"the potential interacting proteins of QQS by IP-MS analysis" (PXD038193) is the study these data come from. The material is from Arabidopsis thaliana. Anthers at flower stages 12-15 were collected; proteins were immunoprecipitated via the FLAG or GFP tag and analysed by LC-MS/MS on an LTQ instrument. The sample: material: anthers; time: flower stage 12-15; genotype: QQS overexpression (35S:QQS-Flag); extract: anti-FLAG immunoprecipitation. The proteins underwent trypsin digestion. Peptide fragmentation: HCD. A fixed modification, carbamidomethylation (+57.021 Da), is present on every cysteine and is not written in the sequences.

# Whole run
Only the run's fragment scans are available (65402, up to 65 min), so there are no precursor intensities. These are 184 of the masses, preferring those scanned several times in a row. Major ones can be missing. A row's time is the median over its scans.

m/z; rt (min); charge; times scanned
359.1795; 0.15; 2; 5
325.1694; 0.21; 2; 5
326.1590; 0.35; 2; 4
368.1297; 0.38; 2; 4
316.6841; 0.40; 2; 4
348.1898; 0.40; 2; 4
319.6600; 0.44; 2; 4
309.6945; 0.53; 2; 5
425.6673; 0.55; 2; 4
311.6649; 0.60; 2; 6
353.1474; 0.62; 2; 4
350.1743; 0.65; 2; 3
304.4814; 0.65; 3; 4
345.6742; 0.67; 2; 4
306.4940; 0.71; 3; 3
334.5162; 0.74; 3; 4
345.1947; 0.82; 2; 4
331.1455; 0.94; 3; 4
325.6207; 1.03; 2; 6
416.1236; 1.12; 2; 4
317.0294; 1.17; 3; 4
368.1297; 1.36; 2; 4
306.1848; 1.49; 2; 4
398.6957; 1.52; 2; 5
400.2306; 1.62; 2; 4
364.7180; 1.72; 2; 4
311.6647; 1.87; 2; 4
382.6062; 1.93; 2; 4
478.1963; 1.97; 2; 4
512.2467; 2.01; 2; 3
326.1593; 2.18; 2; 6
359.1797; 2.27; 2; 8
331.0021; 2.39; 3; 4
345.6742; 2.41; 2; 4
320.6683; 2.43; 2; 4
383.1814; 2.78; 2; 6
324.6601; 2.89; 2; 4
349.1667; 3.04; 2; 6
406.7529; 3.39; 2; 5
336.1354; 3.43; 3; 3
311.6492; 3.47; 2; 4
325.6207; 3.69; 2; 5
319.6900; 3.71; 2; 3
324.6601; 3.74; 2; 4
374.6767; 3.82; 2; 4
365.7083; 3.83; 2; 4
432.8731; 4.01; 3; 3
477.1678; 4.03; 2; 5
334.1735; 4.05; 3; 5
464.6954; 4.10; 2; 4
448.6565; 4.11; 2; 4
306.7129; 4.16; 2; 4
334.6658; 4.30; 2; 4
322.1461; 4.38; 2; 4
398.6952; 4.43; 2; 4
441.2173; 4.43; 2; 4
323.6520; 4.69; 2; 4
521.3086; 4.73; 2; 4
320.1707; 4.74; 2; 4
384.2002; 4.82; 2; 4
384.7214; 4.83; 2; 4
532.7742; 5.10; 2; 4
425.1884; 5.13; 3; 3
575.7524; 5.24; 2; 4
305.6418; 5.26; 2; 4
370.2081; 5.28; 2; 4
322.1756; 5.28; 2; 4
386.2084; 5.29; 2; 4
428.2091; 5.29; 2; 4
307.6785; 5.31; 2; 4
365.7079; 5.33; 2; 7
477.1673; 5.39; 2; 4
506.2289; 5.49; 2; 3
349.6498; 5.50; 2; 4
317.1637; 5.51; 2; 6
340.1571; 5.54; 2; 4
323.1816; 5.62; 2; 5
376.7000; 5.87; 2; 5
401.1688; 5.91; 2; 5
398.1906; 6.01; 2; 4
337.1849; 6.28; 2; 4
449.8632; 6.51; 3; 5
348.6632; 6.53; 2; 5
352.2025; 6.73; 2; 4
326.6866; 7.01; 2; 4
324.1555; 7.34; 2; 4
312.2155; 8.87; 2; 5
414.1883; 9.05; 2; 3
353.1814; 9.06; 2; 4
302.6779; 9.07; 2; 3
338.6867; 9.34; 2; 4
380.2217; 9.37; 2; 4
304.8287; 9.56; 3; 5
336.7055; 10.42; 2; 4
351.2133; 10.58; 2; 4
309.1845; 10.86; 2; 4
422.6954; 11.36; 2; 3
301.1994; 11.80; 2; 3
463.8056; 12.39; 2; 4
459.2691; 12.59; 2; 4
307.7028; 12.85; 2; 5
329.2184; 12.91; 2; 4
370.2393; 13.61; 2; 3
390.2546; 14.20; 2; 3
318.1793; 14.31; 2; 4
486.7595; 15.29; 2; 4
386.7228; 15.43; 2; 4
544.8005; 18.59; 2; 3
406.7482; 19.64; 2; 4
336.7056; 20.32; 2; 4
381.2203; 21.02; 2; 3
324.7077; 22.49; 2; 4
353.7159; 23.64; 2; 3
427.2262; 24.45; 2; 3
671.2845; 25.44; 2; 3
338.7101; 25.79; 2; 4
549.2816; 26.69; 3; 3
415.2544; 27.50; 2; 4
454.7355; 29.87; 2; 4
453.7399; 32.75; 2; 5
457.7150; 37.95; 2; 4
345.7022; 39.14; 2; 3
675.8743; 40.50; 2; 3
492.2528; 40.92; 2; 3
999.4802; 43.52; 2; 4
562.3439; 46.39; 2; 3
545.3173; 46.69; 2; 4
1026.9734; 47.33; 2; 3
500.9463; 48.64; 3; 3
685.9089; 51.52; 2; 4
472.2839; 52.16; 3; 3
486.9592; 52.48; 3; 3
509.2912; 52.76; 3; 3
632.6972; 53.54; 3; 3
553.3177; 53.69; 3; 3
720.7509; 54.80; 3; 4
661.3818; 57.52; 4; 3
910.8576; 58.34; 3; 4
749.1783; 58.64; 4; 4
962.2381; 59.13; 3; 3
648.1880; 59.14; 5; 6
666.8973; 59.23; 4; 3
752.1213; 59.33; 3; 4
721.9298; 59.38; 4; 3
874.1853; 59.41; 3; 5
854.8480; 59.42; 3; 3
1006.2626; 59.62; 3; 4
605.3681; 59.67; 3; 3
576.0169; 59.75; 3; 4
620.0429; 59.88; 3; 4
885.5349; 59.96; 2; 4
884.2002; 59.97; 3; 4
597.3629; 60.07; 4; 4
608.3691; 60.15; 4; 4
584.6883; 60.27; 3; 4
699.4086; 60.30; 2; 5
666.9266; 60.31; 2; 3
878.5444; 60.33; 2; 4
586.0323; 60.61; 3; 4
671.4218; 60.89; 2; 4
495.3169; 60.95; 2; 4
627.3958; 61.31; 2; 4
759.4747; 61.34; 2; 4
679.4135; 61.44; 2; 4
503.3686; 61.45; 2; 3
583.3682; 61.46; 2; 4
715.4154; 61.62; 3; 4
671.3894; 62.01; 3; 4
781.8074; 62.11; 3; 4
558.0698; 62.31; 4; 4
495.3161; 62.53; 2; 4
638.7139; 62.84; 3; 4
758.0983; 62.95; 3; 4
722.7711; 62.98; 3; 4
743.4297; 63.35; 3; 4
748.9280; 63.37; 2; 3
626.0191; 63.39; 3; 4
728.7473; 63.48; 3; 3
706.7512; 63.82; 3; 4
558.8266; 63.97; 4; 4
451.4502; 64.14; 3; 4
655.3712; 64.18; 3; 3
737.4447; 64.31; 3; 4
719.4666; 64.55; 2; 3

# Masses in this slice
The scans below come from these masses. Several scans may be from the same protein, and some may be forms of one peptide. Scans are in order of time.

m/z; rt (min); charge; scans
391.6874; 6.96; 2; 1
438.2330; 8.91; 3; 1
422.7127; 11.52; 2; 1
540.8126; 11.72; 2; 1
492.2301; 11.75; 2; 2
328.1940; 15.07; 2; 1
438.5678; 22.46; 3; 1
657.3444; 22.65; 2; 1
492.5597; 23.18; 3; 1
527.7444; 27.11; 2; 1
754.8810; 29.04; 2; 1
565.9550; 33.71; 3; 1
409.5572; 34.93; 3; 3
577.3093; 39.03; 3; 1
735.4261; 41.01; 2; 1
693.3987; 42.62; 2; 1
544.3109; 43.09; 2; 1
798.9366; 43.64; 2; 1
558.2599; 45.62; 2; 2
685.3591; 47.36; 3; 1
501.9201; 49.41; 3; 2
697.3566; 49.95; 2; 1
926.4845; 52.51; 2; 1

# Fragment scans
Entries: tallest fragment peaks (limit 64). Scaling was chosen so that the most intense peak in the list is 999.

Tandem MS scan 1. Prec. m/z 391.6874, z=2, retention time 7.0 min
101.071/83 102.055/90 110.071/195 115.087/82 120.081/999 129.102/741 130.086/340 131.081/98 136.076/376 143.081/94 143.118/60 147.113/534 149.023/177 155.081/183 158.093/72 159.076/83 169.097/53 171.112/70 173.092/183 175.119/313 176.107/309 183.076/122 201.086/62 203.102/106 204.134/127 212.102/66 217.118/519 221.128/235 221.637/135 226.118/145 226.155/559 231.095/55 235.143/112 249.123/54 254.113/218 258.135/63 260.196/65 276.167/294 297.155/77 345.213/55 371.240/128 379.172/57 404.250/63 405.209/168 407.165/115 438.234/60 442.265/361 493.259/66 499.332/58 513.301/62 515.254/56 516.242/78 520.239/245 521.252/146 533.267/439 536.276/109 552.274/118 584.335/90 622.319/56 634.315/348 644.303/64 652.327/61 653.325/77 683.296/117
Peak assignments: imm. E 102.055 | imm. F 120.081 | y(1)-H2O 129.102 | y(1)-NH3 130.086 | y(1) 147.113 | a(2) 203.102 | y(2)-NH3 217.118 | b(2) 231.095 | y(4) 438.234 | y(5) 552.274
Match: TENFGSK - highly likely

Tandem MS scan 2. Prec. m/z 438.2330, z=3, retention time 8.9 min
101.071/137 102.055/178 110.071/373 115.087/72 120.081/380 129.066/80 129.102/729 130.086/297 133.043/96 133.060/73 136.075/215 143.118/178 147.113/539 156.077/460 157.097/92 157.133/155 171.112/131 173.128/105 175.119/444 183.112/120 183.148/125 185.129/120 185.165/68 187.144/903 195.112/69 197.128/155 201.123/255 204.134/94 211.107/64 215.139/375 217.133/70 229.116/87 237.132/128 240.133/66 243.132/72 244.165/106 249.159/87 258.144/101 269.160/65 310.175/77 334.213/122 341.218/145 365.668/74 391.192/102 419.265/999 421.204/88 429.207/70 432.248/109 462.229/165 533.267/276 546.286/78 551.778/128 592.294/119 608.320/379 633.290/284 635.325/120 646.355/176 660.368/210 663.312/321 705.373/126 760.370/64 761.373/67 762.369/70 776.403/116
Peak assignments: imm. E 102.055 | y(1)-H2O 129.102 | y(1)-NH3 130.086 | y(1) 147.113 | b(3)-H2O++ 175.119 | a(2) 183.148 | y(2)-H2O 258.144 | b(8)++ 432.248 | y(10)++ 551.778 | y(11)++ 608.320
Match: PLRPPSTNSSEK - more likely than not

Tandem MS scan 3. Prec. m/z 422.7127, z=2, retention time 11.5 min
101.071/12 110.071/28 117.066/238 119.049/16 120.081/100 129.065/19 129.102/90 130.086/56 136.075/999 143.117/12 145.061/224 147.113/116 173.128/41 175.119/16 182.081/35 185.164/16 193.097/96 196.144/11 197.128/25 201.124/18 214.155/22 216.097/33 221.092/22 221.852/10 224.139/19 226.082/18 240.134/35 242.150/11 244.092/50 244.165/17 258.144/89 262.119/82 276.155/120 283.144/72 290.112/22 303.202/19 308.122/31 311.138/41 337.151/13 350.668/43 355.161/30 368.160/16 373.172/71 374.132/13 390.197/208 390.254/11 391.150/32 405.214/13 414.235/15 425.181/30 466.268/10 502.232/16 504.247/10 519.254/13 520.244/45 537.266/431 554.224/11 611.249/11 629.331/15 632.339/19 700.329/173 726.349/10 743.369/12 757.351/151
Peak assignments: y(1)-H2O 129.102 | y(1)-NH3 130.086 | imm. Y 136.075 | y(1) 147.113 | b(2) 216.097 | y(3) 303.202 | y(4) 466.268 | y(5) 629.331 | y(6)-NH3 726.349 | y(6) 743.369
Match: TNYYGVK - almost certain
Probable co-eluting peptide: SGYFNEK/2 at m/z 422.70, with b(2) 145.061 | y(2) 276.155 | b(3) 308.122 | y(3) 390.197 | y(4) 537.266 | y(5) 700.329 | y(6) 757.351

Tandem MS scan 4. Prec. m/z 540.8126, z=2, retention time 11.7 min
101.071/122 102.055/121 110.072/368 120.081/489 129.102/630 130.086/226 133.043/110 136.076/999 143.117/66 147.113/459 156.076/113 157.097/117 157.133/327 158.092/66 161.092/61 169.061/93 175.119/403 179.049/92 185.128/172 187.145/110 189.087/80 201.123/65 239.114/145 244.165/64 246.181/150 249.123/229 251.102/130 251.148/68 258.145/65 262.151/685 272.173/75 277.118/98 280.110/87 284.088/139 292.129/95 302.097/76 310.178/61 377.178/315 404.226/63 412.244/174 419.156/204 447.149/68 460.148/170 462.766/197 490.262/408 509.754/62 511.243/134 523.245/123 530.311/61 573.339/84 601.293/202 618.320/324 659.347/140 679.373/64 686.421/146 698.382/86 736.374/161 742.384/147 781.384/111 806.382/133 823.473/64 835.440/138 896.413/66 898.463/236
Peak assignments: imm. H 110.072 | a(2) 129.102 | y(1)-NH3 130.086 | y(1) 147.113 | b(2) 157.097 | y(2) 246.181 | b(3) 258.145 | y(7)++ 412.244 | y(8)++ 462.766 | y(5) 573.339 | y(6) 686.421 | b(7) 736.374 | y(7) 823.473 | b(8) 835.440
Match: GVTHLNNVVK - almost certain

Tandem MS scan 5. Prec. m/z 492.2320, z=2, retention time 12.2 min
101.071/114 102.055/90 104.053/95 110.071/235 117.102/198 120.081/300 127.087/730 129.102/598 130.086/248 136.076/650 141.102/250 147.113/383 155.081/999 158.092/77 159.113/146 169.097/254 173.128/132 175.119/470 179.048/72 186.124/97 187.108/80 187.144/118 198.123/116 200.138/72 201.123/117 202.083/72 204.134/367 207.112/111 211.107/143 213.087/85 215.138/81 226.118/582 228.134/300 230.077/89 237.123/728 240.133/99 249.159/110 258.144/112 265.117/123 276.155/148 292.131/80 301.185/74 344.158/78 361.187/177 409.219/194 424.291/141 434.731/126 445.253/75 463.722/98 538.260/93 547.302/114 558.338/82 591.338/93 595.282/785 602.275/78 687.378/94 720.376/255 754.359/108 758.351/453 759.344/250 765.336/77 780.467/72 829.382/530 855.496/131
Peak assignments: imm. E 102.055 | a(2) 127.087 | imm. Y 136.076 | int PA-CO 141.102 | b(2) 155.081 | y(1)-NH3 158.092 | int PA 169.097 | y(1) 175.119 | a(3) 198.123 | b(3) 226.118 | int AYG 292.131 | y(3) 409.219 | y(8)++ 463.722 | y(4) 538.260 | y(5) 595.282 | y(6) 758.351 | y(7) 829.382
Match: GPAYGEAYR - almost certain

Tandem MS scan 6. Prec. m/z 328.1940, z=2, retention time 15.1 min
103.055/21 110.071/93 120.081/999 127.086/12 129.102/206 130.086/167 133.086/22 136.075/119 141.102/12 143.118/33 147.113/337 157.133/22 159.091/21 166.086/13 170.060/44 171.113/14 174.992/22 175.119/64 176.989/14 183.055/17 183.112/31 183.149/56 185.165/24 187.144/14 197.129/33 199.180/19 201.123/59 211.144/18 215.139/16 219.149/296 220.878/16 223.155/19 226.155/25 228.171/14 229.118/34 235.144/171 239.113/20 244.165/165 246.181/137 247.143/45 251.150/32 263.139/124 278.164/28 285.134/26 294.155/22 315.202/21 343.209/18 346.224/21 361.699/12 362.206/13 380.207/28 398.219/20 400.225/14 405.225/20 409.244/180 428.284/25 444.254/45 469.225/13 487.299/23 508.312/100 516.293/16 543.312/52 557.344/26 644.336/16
Peak assignments: -
Match: none found

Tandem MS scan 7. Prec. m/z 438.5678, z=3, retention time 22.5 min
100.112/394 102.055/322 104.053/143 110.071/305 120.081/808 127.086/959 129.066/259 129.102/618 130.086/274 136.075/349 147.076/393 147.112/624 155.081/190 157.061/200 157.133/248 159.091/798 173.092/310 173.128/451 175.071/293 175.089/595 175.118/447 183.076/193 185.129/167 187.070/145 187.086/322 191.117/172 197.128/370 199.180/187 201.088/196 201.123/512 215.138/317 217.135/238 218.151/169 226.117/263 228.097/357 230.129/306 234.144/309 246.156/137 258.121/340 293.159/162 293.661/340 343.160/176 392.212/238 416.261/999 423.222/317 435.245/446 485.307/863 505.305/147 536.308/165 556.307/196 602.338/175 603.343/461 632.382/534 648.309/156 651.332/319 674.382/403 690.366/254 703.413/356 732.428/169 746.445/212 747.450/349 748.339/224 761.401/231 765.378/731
Peak assignments: imm. E 102.055 | imm. M 104.053 | imm. H 110.071 | y(1)-H2O 129.102 | y(1)-NH3 130.086 | y(1) 147.112 | a(2) 175.089 | y(2) 234.144 | y(4) 392.212 | y(8)++ 435.245 | y(10)++ 556.307 | y(7) 732.428
Match: AMIEHNLLSASK - almost certain

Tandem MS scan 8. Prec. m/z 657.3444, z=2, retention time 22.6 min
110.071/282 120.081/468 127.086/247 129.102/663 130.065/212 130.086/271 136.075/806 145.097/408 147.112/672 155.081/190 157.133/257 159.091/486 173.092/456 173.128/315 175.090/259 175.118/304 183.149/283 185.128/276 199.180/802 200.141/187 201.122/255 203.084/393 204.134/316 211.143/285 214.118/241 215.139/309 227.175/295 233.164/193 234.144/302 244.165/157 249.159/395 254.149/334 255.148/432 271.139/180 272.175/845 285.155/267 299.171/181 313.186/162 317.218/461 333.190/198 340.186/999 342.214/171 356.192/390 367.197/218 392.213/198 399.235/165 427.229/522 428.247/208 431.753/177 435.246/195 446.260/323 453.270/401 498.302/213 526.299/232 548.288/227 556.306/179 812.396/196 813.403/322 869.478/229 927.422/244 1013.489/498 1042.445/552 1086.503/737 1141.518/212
The same neutral mass as scan 7, in a different charge state and at about the same time. The peaks in common include that scan's y(1), y(2), y(4), y(8)++ and y(10)++.
Peak assignments: imm. H 110.071 | y(1)-H2O 129.102 | y(1)-NH3 130.086 | y(1) 147.112 | a(2) 175.090 | b(2) 203.084 | y(2) 234.144 | y(4) 392.213 | y(8)++ 435.246 | y(10)++ 556.306 | y(8) 869.478
Match: AMIEHNLLSASK - highly likely

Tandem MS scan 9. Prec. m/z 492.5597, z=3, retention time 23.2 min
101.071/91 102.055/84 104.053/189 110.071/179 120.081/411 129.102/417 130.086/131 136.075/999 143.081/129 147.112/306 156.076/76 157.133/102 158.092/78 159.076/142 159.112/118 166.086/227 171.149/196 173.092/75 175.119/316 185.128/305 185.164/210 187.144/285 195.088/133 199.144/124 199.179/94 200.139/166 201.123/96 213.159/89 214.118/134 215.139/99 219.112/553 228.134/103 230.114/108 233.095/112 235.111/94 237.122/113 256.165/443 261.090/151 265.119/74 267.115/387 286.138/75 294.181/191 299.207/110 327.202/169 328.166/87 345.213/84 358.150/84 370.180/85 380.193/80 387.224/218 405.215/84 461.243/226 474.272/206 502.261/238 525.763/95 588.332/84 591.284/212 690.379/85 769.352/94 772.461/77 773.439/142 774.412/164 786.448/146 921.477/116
Peak assignments: imm. E 102.055 | imm. M 104.053 | imm. F 120.081 | imm. Y 136.075 | y(1)-NH3 158.092 | y(1) 175.119 | a(2) 267.115 | int KPT 327.202 | y(8)++ 461.243 | y(4) 502.261 | y(9)++ 525.763 | y(10)++ 591.284 | y(7) 774.412 | y(8) 921.477
Match: YMMEFGSKPTER - almost certain

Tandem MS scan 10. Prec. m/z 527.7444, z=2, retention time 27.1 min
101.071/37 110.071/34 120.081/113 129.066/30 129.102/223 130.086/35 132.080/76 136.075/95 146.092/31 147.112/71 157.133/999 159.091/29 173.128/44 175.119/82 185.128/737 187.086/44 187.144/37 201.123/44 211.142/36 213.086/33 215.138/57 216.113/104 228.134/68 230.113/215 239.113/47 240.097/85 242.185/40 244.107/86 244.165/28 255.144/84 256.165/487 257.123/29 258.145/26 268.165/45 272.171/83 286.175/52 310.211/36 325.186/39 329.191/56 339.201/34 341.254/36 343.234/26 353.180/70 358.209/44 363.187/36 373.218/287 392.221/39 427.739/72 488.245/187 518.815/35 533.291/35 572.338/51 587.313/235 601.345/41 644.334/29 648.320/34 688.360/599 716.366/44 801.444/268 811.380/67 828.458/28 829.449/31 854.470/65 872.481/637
Peak assignments: y(1)-H2O 129.102 | y(1)-NH3 130.086 | imm. Y 136.075 | y(1) 147.112 | imm. W 159.091 | a(2) 216.113 | b(2) 244.107 | y(2)-H2O 258.145 | y(3) 363.187 | y(5) 533.291 | y(6) 648.320 | y(7) 811.380
Match: GWYDGLSEK - more likely than not

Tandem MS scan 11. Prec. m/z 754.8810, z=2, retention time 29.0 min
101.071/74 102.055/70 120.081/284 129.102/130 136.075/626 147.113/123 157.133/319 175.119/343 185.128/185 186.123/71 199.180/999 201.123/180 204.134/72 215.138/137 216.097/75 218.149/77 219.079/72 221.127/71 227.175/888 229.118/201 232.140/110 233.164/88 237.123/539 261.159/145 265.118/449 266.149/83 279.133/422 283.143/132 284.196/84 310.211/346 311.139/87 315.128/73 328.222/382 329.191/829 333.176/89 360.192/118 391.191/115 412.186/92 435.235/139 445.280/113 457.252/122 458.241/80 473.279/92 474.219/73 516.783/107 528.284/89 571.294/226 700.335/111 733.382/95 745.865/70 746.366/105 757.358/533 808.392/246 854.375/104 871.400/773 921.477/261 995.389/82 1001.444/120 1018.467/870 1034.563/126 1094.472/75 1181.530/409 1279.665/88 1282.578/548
Peak assignments: imm. Q 101.071 | imm. E 102.055 | imm. F 120.081 | imm. Y 136.075 | y(1) 175.119 | a(2) 199.180 | int LT 215.138 | b(2) 227.175 | y(2) 232.140 | int TY-CO 237.123 | int TY 265.118 | int YF-CO 283.143 | b(3)-H2O 310.211 | int YF 311.139 | b(3) 328.222 | y(3) 329.191 | int TYF 412.186 | y(4) 457.252 | b(4)-H2O 473.279 | y(5) 571.294 | y(6) 700.335 | p-H2O++ 745.865 | p-NH3++ 746.366 | y(7) 757.358 | y(8)-NH3 854.375 | y(8) 871.400 | y(9)-NH3 1001.444 | y(9) 1018.467 | y(10) 1181.530 | y(11) 1282.578
Match: ILTYFNGENQPGR - almost certain

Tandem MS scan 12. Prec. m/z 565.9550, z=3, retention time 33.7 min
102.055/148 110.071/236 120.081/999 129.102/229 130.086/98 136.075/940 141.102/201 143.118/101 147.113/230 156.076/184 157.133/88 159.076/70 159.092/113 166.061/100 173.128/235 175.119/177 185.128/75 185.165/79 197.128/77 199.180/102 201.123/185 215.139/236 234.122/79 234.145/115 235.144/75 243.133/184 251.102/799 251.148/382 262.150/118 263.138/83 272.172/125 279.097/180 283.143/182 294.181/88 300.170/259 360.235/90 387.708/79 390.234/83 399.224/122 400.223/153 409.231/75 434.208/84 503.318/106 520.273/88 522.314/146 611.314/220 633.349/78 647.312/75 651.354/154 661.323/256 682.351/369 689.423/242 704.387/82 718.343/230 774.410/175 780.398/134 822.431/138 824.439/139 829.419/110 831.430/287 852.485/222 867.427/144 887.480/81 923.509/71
Peak assignments: imm. E 102.055 | imm. H 110.071 | imm. F 120.081 | y(1) 156.076 | y(3) 409.231 | y(4) 522.314 | b(5) 611.314 | y(5)-H2O 633.349 | y(5) 651.354 | b(6) 682.351 | y(6) 780.398 | b(7) 829.419 | y(7) 867.427
Match: RPEIDAFSEELRPH - almost certain

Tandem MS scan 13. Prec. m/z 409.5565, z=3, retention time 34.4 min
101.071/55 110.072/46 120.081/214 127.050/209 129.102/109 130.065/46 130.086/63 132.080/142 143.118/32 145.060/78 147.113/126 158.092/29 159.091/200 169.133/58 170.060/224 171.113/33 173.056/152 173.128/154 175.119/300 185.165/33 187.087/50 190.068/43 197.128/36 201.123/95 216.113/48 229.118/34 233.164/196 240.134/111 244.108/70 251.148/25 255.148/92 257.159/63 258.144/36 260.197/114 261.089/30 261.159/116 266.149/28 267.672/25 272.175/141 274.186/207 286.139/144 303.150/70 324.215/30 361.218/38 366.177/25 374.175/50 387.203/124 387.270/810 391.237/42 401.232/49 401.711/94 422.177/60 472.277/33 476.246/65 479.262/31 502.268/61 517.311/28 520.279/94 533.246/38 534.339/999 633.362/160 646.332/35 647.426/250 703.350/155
Peak assignments: -
Match: none found

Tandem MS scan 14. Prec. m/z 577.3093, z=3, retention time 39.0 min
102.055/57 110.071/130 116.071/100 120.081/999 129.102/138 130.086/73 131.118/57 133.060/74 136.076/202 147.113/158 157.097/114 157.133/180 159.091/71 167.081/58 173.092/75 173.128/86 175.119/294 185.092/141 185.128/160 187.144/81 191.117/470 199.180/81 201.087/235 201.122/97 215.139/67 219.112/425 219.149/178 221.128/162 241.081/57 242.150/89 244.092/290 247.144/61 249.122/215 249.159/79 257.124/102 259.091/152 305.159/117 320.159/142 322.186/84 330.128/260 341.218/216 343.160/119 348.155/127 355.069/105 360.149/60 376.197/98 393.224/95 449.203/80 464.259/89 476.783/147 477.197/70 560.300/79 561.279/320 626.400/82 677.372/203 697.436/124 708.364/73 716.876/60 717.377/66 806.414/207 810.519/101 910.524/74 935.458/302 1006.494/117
Peak assignments: imm. H 110.071 | y(2)-NH3++ 116.071 | imm. F 120.081 | y(1)-H2O 129.102 | y(1)-NH3 130.086 | y(1) 147.113 | a(2) 157.097 | b(2)-H2O 167.081 | b(2) 185.092 | b(11)++ 561.279 | y(13)-NH3++ 708.364 | y(13)++ 716.876 | y(13)++ isotope 717.377
Match: PSITISDHNGVLFTTK - about even

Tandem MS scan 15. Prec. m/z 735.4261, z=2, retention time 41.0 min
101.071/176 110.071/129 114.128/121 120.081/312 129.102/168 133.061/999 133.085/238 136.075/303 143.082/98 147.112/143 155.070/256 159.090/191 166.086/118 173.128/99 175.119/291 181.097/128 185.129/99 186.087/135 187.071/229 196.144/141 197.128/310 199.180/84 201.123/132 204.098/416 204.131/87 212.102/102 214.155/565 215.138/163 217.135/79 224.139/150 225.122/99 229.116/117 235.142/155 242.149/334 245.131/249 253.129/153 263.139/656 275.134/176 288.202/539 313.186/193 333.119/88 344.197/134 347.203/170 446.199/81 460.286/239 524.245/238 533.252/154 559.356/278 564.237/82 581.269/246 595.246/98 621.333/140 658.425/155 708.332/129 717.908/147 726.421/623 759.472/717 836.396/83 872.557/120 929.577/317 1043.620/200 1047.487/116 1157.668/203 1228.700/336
Peak assignments: a(1) 101.071 | y(1) 175.119 | a(2) 214.155 | b(2)-H2O 224.139 | b(2)-NH3 225.122 | b(2) 242.149 | b(3) 313.186 | y(3) 347.203 | y(4) 460.286 | b(5)-NH3 524.245 | y(5) 559.356 | b(6)-NH3 581.269 | y(6) 658.425 | p-H2O++ 726.421 | y(7) 759.472 | y(8) 872.557 | y(9) 929.577 | y(10) 1043.620 | y(11) 1157.668 | y(12) 1228.700
Match: QLANNGITVVLTAR - almost certain

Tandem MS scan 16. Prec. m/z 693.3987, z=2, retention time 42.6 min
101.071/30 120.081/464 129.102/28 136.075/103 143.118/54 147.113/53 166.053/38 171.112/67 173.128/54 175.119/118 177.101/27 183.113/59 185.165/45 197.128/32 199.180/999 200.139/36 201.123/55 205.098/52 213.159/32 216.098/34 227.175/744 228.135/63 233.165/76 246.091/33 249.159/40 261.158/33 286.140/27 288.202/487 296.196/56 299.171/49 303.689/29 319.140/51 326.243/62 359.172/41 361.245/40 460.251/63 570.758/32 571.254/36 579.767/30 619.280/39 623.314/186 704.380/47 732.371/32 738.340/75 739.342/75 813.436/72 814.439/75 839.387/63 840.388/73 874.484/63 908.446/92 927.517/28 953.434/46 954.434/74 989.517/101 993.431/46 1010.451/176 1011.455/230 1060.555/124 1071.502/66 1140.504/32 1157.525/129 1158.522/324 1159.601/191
Peak assignments: y(1)-H2O 129.102 | y(1) 147.113 | a(2) 199.180 | b(2) 227.175 | int VAD 286.140 | b(3) 326.243 | y(3) 361.245 | y(6) 704.380 | y(8) 874.484 | y(9) 989.517 | y(10) 1060.555
Match: IIVADGIEDVTIK - almost certain
Probable co-eluting peptide: LLFGNTDYGDLR/2 at m/z 692.35, with y(1) 175.119 | y(2) 288.202 | y(4) 460.251 | y(5) 623.314 | y(6) 738.340 | y(7) 839.387 | y(8) 953.434 | y(9) 1010.451 | y(10) 1157.525

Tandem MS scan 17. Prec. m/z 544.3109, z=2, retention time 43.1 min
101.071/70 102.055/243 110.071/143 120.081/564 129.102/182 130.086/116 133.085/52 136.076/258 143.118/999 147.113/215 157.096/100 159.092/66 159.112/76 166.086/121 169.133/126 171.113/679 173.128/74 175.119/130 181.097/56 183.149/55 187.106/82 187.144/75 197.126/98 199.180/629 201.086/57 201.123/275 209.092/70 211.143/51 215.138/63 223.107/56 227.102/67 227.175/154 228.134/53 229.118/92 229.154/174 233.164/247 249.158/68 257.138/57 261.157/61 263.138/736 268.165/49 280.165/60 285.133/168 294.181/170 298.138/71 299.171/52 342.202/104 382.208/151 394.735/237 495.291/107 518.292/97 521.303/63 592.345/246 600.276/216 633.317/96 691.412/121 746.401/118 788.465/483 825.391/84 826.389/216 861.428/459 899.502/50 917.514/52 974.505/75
Peak assignments: imm. E 102.055 | imm. F 120.081 | y(1)-H2O 129.102 | y(1)-NH3 130.086 | a(2) 143.118 | y(1) 147.113 | b(2) 171.113 | int PVA 268.165 | y(2) 294.181 | int ANI 299.171 | int PVAN 382.208 | y(7)++ 394.735 | int PVANI 495.291 | y(4) 521.303 | y(5) 592.345 | y(6) 691.412 | y(7) 788.465 | y(8)-H2O 899.502 | y(8) 917.514
Match: GLEPVANIFK - almost certain

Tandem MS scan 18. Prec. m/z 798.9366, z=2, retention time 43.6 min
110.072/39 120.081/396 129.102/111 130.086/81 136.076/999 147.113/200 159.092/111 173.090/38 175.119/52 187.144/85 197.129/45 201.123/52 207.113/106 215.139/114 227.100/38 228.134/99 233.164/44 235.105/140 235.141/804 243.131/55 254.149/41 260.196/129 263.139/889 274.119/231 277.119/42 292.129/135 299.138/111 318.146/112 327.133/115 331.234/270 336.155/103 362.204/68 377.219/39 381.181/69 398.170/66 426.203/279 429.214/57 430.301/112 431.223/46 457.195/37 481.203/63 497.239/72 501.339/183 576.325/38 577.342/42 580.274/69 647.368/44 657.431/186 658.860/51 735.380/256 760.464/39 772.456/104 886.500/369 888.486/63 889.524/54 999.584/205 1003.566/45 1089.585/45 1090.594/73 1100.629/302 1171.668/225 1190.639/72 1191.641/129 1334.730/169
Peak assignments: y(1)-H2O 129.102 | y(1)-NH3 130.086 | imm. Y 136.076 | y(1) 147.113 | int AT 173.090 | int TL-CO 187.144 | int TL-H2O 197.129 | int YA-CO 207.113 | int TL 215.139 | int LN 228.134 | int YA 235.105 | a(2) 235.141 | y(2) 260.196 | b(2) 263.139 | int YY-CO 299.138 | int YAT-H2O 318.146 | int YY 327.133 | y(3) 331.234 | int YAT 336.155 | int YYA 398.170 | b(3) 426.203 | y(4) 430.301 | b(4) 497.239 | y(5) 501.339 | b(5)-H2O 580.274 | y(7) 657.431 | y(13)-H2O++ 658.860 | y(8) 772.456 | y(9) 886.500 | y(10) 999.584 | y(11) 1100.629 | y(12) 1171.668 | y(13) 1334.730
Match: VYYATLNDGVAVALK - almost certain

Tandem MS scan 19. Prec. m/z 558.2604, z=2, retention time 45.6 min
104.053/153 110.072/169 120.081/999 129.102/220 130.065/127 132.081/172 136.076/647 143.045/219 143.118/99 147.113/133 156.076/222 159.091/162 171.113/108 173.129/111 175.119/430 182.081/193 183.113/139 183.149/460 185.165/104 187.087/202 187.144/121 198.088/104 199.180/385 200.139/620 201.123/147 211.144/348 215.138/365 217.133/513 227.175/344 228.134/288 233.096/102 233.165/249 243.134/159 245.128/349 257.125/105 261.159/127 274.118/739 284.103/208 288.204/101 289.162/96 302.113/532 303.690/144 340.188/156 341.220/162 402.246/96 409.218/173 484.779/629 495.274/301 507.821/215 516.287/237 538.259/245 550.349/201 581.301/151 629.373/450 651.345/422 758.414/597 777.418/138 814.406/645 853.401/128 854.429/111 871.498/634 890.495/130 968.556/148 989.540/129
Peak assignments: imm. F 120.081 | imm. Y 136.076 | imm. W 159.091 | y(1) 175.119 | a(2) 274.118 | b(2)-H2O 284.103 | b(2) 302.113 | y(3) 409.218 | y(4) 538.259 | y(5) 651.345 | y(6) 814.406
Match: DWYLESFR - almost certain

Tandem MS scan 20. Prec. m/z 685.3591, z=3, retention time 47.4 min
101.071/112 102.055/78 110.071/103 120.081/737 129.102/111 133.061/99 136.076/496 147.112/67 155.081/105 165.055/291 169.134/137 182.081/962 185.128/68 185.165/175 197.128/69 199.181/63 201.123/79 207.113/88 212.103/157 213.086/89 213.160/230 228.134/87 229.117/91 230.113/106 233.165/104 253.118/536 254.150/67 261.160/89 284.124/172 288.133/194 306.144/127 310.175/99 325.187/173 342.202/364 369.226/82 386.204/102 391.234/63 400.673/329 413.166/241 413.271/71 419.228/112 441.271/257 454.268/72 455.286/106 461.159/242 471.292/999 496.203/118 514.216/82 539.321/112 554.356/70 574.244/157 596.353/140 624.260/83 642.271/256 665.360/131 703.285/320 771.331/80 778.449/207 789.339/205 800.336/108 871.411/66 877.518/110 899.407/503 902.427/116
Peak assignments: imm. Q 101.071 | imm. E 102.055 | imm. F 120.081 | y(1)-H2O 129.102 | imm. Y 136.076 | y(1) 147.112 | b(3)-H2O 288.133 | b(3) 306.144 | y(2) 310.175 | a(4) 391.234 | b(4) 419.228 | y(5) 665.360 | y(6) 778.449 | y(7) 877.518
Match: ASFLVSNSQNEVLNLQYK - highly likely

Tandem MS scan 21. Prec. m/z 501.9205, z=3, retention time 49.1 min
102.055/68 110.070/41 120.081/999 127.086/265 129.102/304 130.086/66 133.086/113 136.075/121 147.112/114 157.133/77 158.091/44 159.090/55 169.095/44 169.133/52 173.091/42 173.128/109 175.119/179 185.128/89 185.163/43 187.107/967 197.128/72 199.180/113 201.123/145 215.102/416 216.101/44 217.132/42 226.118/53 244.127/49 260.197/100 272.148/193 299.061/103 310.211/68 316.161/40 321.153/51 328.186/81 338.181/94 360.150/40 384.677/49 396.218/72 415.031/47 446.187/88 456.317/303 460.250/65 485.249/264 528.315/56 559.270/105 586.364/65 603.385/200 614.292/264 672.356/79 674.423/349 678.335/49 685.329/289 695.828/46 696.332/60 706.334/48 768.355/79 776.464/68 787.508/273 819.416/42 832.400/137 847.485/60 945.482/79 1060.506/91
Peak assignments: imm. E 102.055 | imm. F 120.081 | imm. Y 136.075 | y(1)-NH3 158.091 | a(2) 173.128 | y(1) 175.119 | b(2) 201.123 | y(2)-NH3 321.153 | y(2) 338.181 | int SDKD 446.187 | y(3) 485.249 | b(5) 559.270 | y(4) 614.292 | b(6) 672.356 | y(5) 685.329 | y(11)++ 695.828 | y(11)++ isotope 696.332 | b(7) 819.416 | y(6) 832.400 | y(7) 945.482 | y(8) 1060.506
Match: ISDKDLFAEFYR - almost certain

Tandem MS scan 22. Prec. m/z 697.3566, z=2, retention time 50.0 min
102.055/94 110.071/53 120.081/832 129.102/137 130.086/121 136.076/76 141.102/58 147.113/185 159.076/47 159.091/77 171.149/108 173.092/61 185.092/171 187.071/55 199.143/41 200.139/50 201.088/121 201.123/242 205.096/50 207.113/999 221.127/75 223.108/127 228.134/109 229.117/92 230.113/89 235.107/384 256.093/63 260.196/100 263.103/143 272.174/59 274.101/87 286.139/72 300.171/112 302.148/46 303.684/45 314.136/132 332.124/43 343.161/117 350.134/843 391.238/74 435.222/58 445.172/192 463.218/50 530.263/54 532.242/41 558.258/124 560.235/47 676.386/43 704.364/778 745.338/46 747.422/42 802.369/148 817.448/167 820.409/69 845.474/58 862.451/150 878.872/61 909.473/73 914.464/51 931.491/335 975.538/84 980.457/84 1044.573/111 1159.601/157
Peak assignments: imm. E 102.055 | imm. F 120.081 | y(1)-H2O 129.102 | y(1)-NH3 130.086 | y(1) 147.113 | int PS 185.092 | int IN-CO 200.139 | int DI-CO 201.123 | a(2) 207.113 | int IN 228.134 | int DI 229.117 | b(2) 235.107 | y(2) 260.196 | int FD 263.103 | int PSE 314.136 | b(3)-H2O 332.124 | int DIN 343.161 | b(3) 350.134 | y(3) 391.238 | a(4) 435.222 | int PSEM 445.172 | b(4) 463.218 | int PSEMI 558.258 | b(5)-NH3 560.235 | y(6) 704.364 | y(7) 817.448 | y(8)-NH3 914.464 | y(8) 931.491 | y(9) 1044.573 | y(10) 1159.601
Match: SFDINLPSEMIK - almost certain

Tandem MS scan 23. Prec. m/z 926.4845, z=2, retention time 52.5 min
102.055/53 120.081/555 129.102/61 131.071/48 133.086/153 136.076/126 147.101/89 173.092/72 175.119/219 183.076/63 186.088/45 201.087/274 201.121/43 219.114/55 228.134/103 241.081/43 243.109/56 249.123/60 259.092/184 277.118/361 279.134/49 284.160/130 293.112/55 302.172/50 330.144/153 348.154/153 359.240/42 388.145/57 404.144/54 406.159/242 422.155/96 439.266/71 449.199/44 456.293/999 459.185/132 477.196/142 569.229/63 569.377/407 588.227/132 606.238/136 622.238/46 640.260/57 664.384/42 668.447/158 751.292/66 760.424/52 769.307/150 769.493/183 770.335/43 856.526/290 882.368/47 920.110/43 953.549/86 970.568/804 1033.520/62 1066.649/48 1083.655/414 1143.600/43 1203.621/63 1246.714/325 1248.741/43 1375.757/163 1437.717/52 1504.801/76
Peak assignments: a(1) 102.055 | imm. F 120.081 | imm. Y 136.076 | a(2) 173.092 | y(1) 175.119 | b(2)-H2O 183.076 | b(2) 201.087 | int AF 219.114 | int IN 228.134 | int EE-H2O 241.081 | int FE-CO 249.123 | int EE 259.092 | int FE 277.118 | int EY 293.112 | b(3)-H2O 330.144 | b(3) 348.154 | y(3) 359.240 | int EEY-H2O 404.144 | int FEE 406.159 | int EEY 422.155 | y(4)-NH3 439.266 | y(4) 456.293 | b(4)-H2O 459.185 | b(4) 477.196 | y(5) 569.377 | b(5)-H2O 588.227 | b(5) 606.238 | y(6) 668.447 | b(6)-H2O 751.292 | b(6) 769.307 | y(7) 769.493 | y(8) 856.526 | y(9)-NH3 953.549 | y(9) 970.568 | y(10) 1083.655 | y(11) 1246.714 | y(12) 1375.757 | y(13) 1504.801
Match: EAFEEYINSTVLPALR - highly likely

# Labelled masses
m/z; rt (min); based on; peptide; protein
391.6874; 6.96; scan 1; TENFGSK; PTI11
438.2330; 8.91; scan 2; PLRPPSTNSSEK (uncertain); Protein phosphatase methylesterase 1 (A0A654FMS2), if the peptide is right
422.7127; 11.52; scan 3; TNYYGVK; T1N6.22
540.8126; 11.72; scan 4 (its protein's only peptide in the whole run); GVTHLNNVVK; ATA7 (rests on one peptide)
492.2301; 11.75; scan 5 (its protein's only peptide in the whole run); GPAYGEAYR; Fe2OG dioxygenase domain-containing protein (A0A178UU40) (rests on one peptide)
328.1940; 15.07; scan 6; unlabelled; -
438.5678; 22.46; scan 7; AMIEHNLLSASK; CSN4
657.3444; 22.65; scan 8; AMIEHNLLSASK; CSN4
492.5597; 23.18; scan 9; YMMEFGSKPTER; PDK
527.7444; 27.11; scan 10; GWYDGLSEK (uncertain); Protein phosphatase methylesterase 1 (A0A654FMS2), if the peptide is right
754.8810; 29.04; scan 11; ILTYFNGENQPGR; PTEN2A
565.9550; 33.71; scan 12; RPEIDAFSEELRPH; CSN4
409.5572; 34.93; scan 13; unlabelled; -
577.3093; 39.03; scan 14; PSITISDHNGVLFTTK (only a guess); PTEN2A, if the peptide is right
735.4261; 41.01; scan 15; QLANNGITVVLTAR; T1N6.22
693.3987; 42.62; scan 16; IIVADGIEDVTIK; PDK
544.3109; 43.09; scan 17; GLEPVANIFK; Cullin-1 (A0A7G2EVP4)
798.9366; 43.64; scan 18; VYYATLNDGVAVALK; PTI11
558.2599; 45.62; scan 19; DWYLESFR; PDK
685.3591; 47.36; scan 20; ASFLVSNSQNEVLNLQYK; CSN4
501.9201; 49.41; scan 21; ISDKDLFAEFYR; Cullin-1 (A0A7G2EVP4) (or a close relative)
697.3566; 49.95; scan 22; SFDINLPSEMIK; Cullin-1 (A0A7G2EVP4)
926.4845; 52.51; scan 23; EAFEEYINSTVLPALR; Cullin-1 (A0A7G2EVP4)

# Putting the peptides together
- Scans 1 and 18: 2 peptides of PTI1-like tyrosine-protein kinase 1 (PTI11, Q8H1G6). These scans cover residues 65-71 and 82-96 of its 361 residues.
- Scans 3 and 15: 2 peptides of T1N6.22 protein (T1N6.22, Q9LQ75). These scans cover residues 53-66 and 165-171 of its 325 residues.
- Scans 7, 8, 12 and 20: 3 peptides of COP9 signalosome complex subunit 4 (CSN4, Q8L5U0). These scans cover residues 163-180, 274-287 and 302-313 of its 397 residues.
- Scans 9, 16 and 19: 3 peptides of [Pyruvate dehydrogenase (acetyl-transferring)] kinase, mitochondrial (PDK, Q9SBJ1). These scans cover residues 33-44, 86-93 and 263-275 of its 366 residues.
- Scans 17, 21, 22 and 23: 4 peptides of Cullin-1 (AT9943_LOCUS14653, A0A7G2EVP4). These scans cover residues 68-83, 296-305, 423-434 and 519-530 of its 1007 residues. 1 of the peptides could also come from a close relative.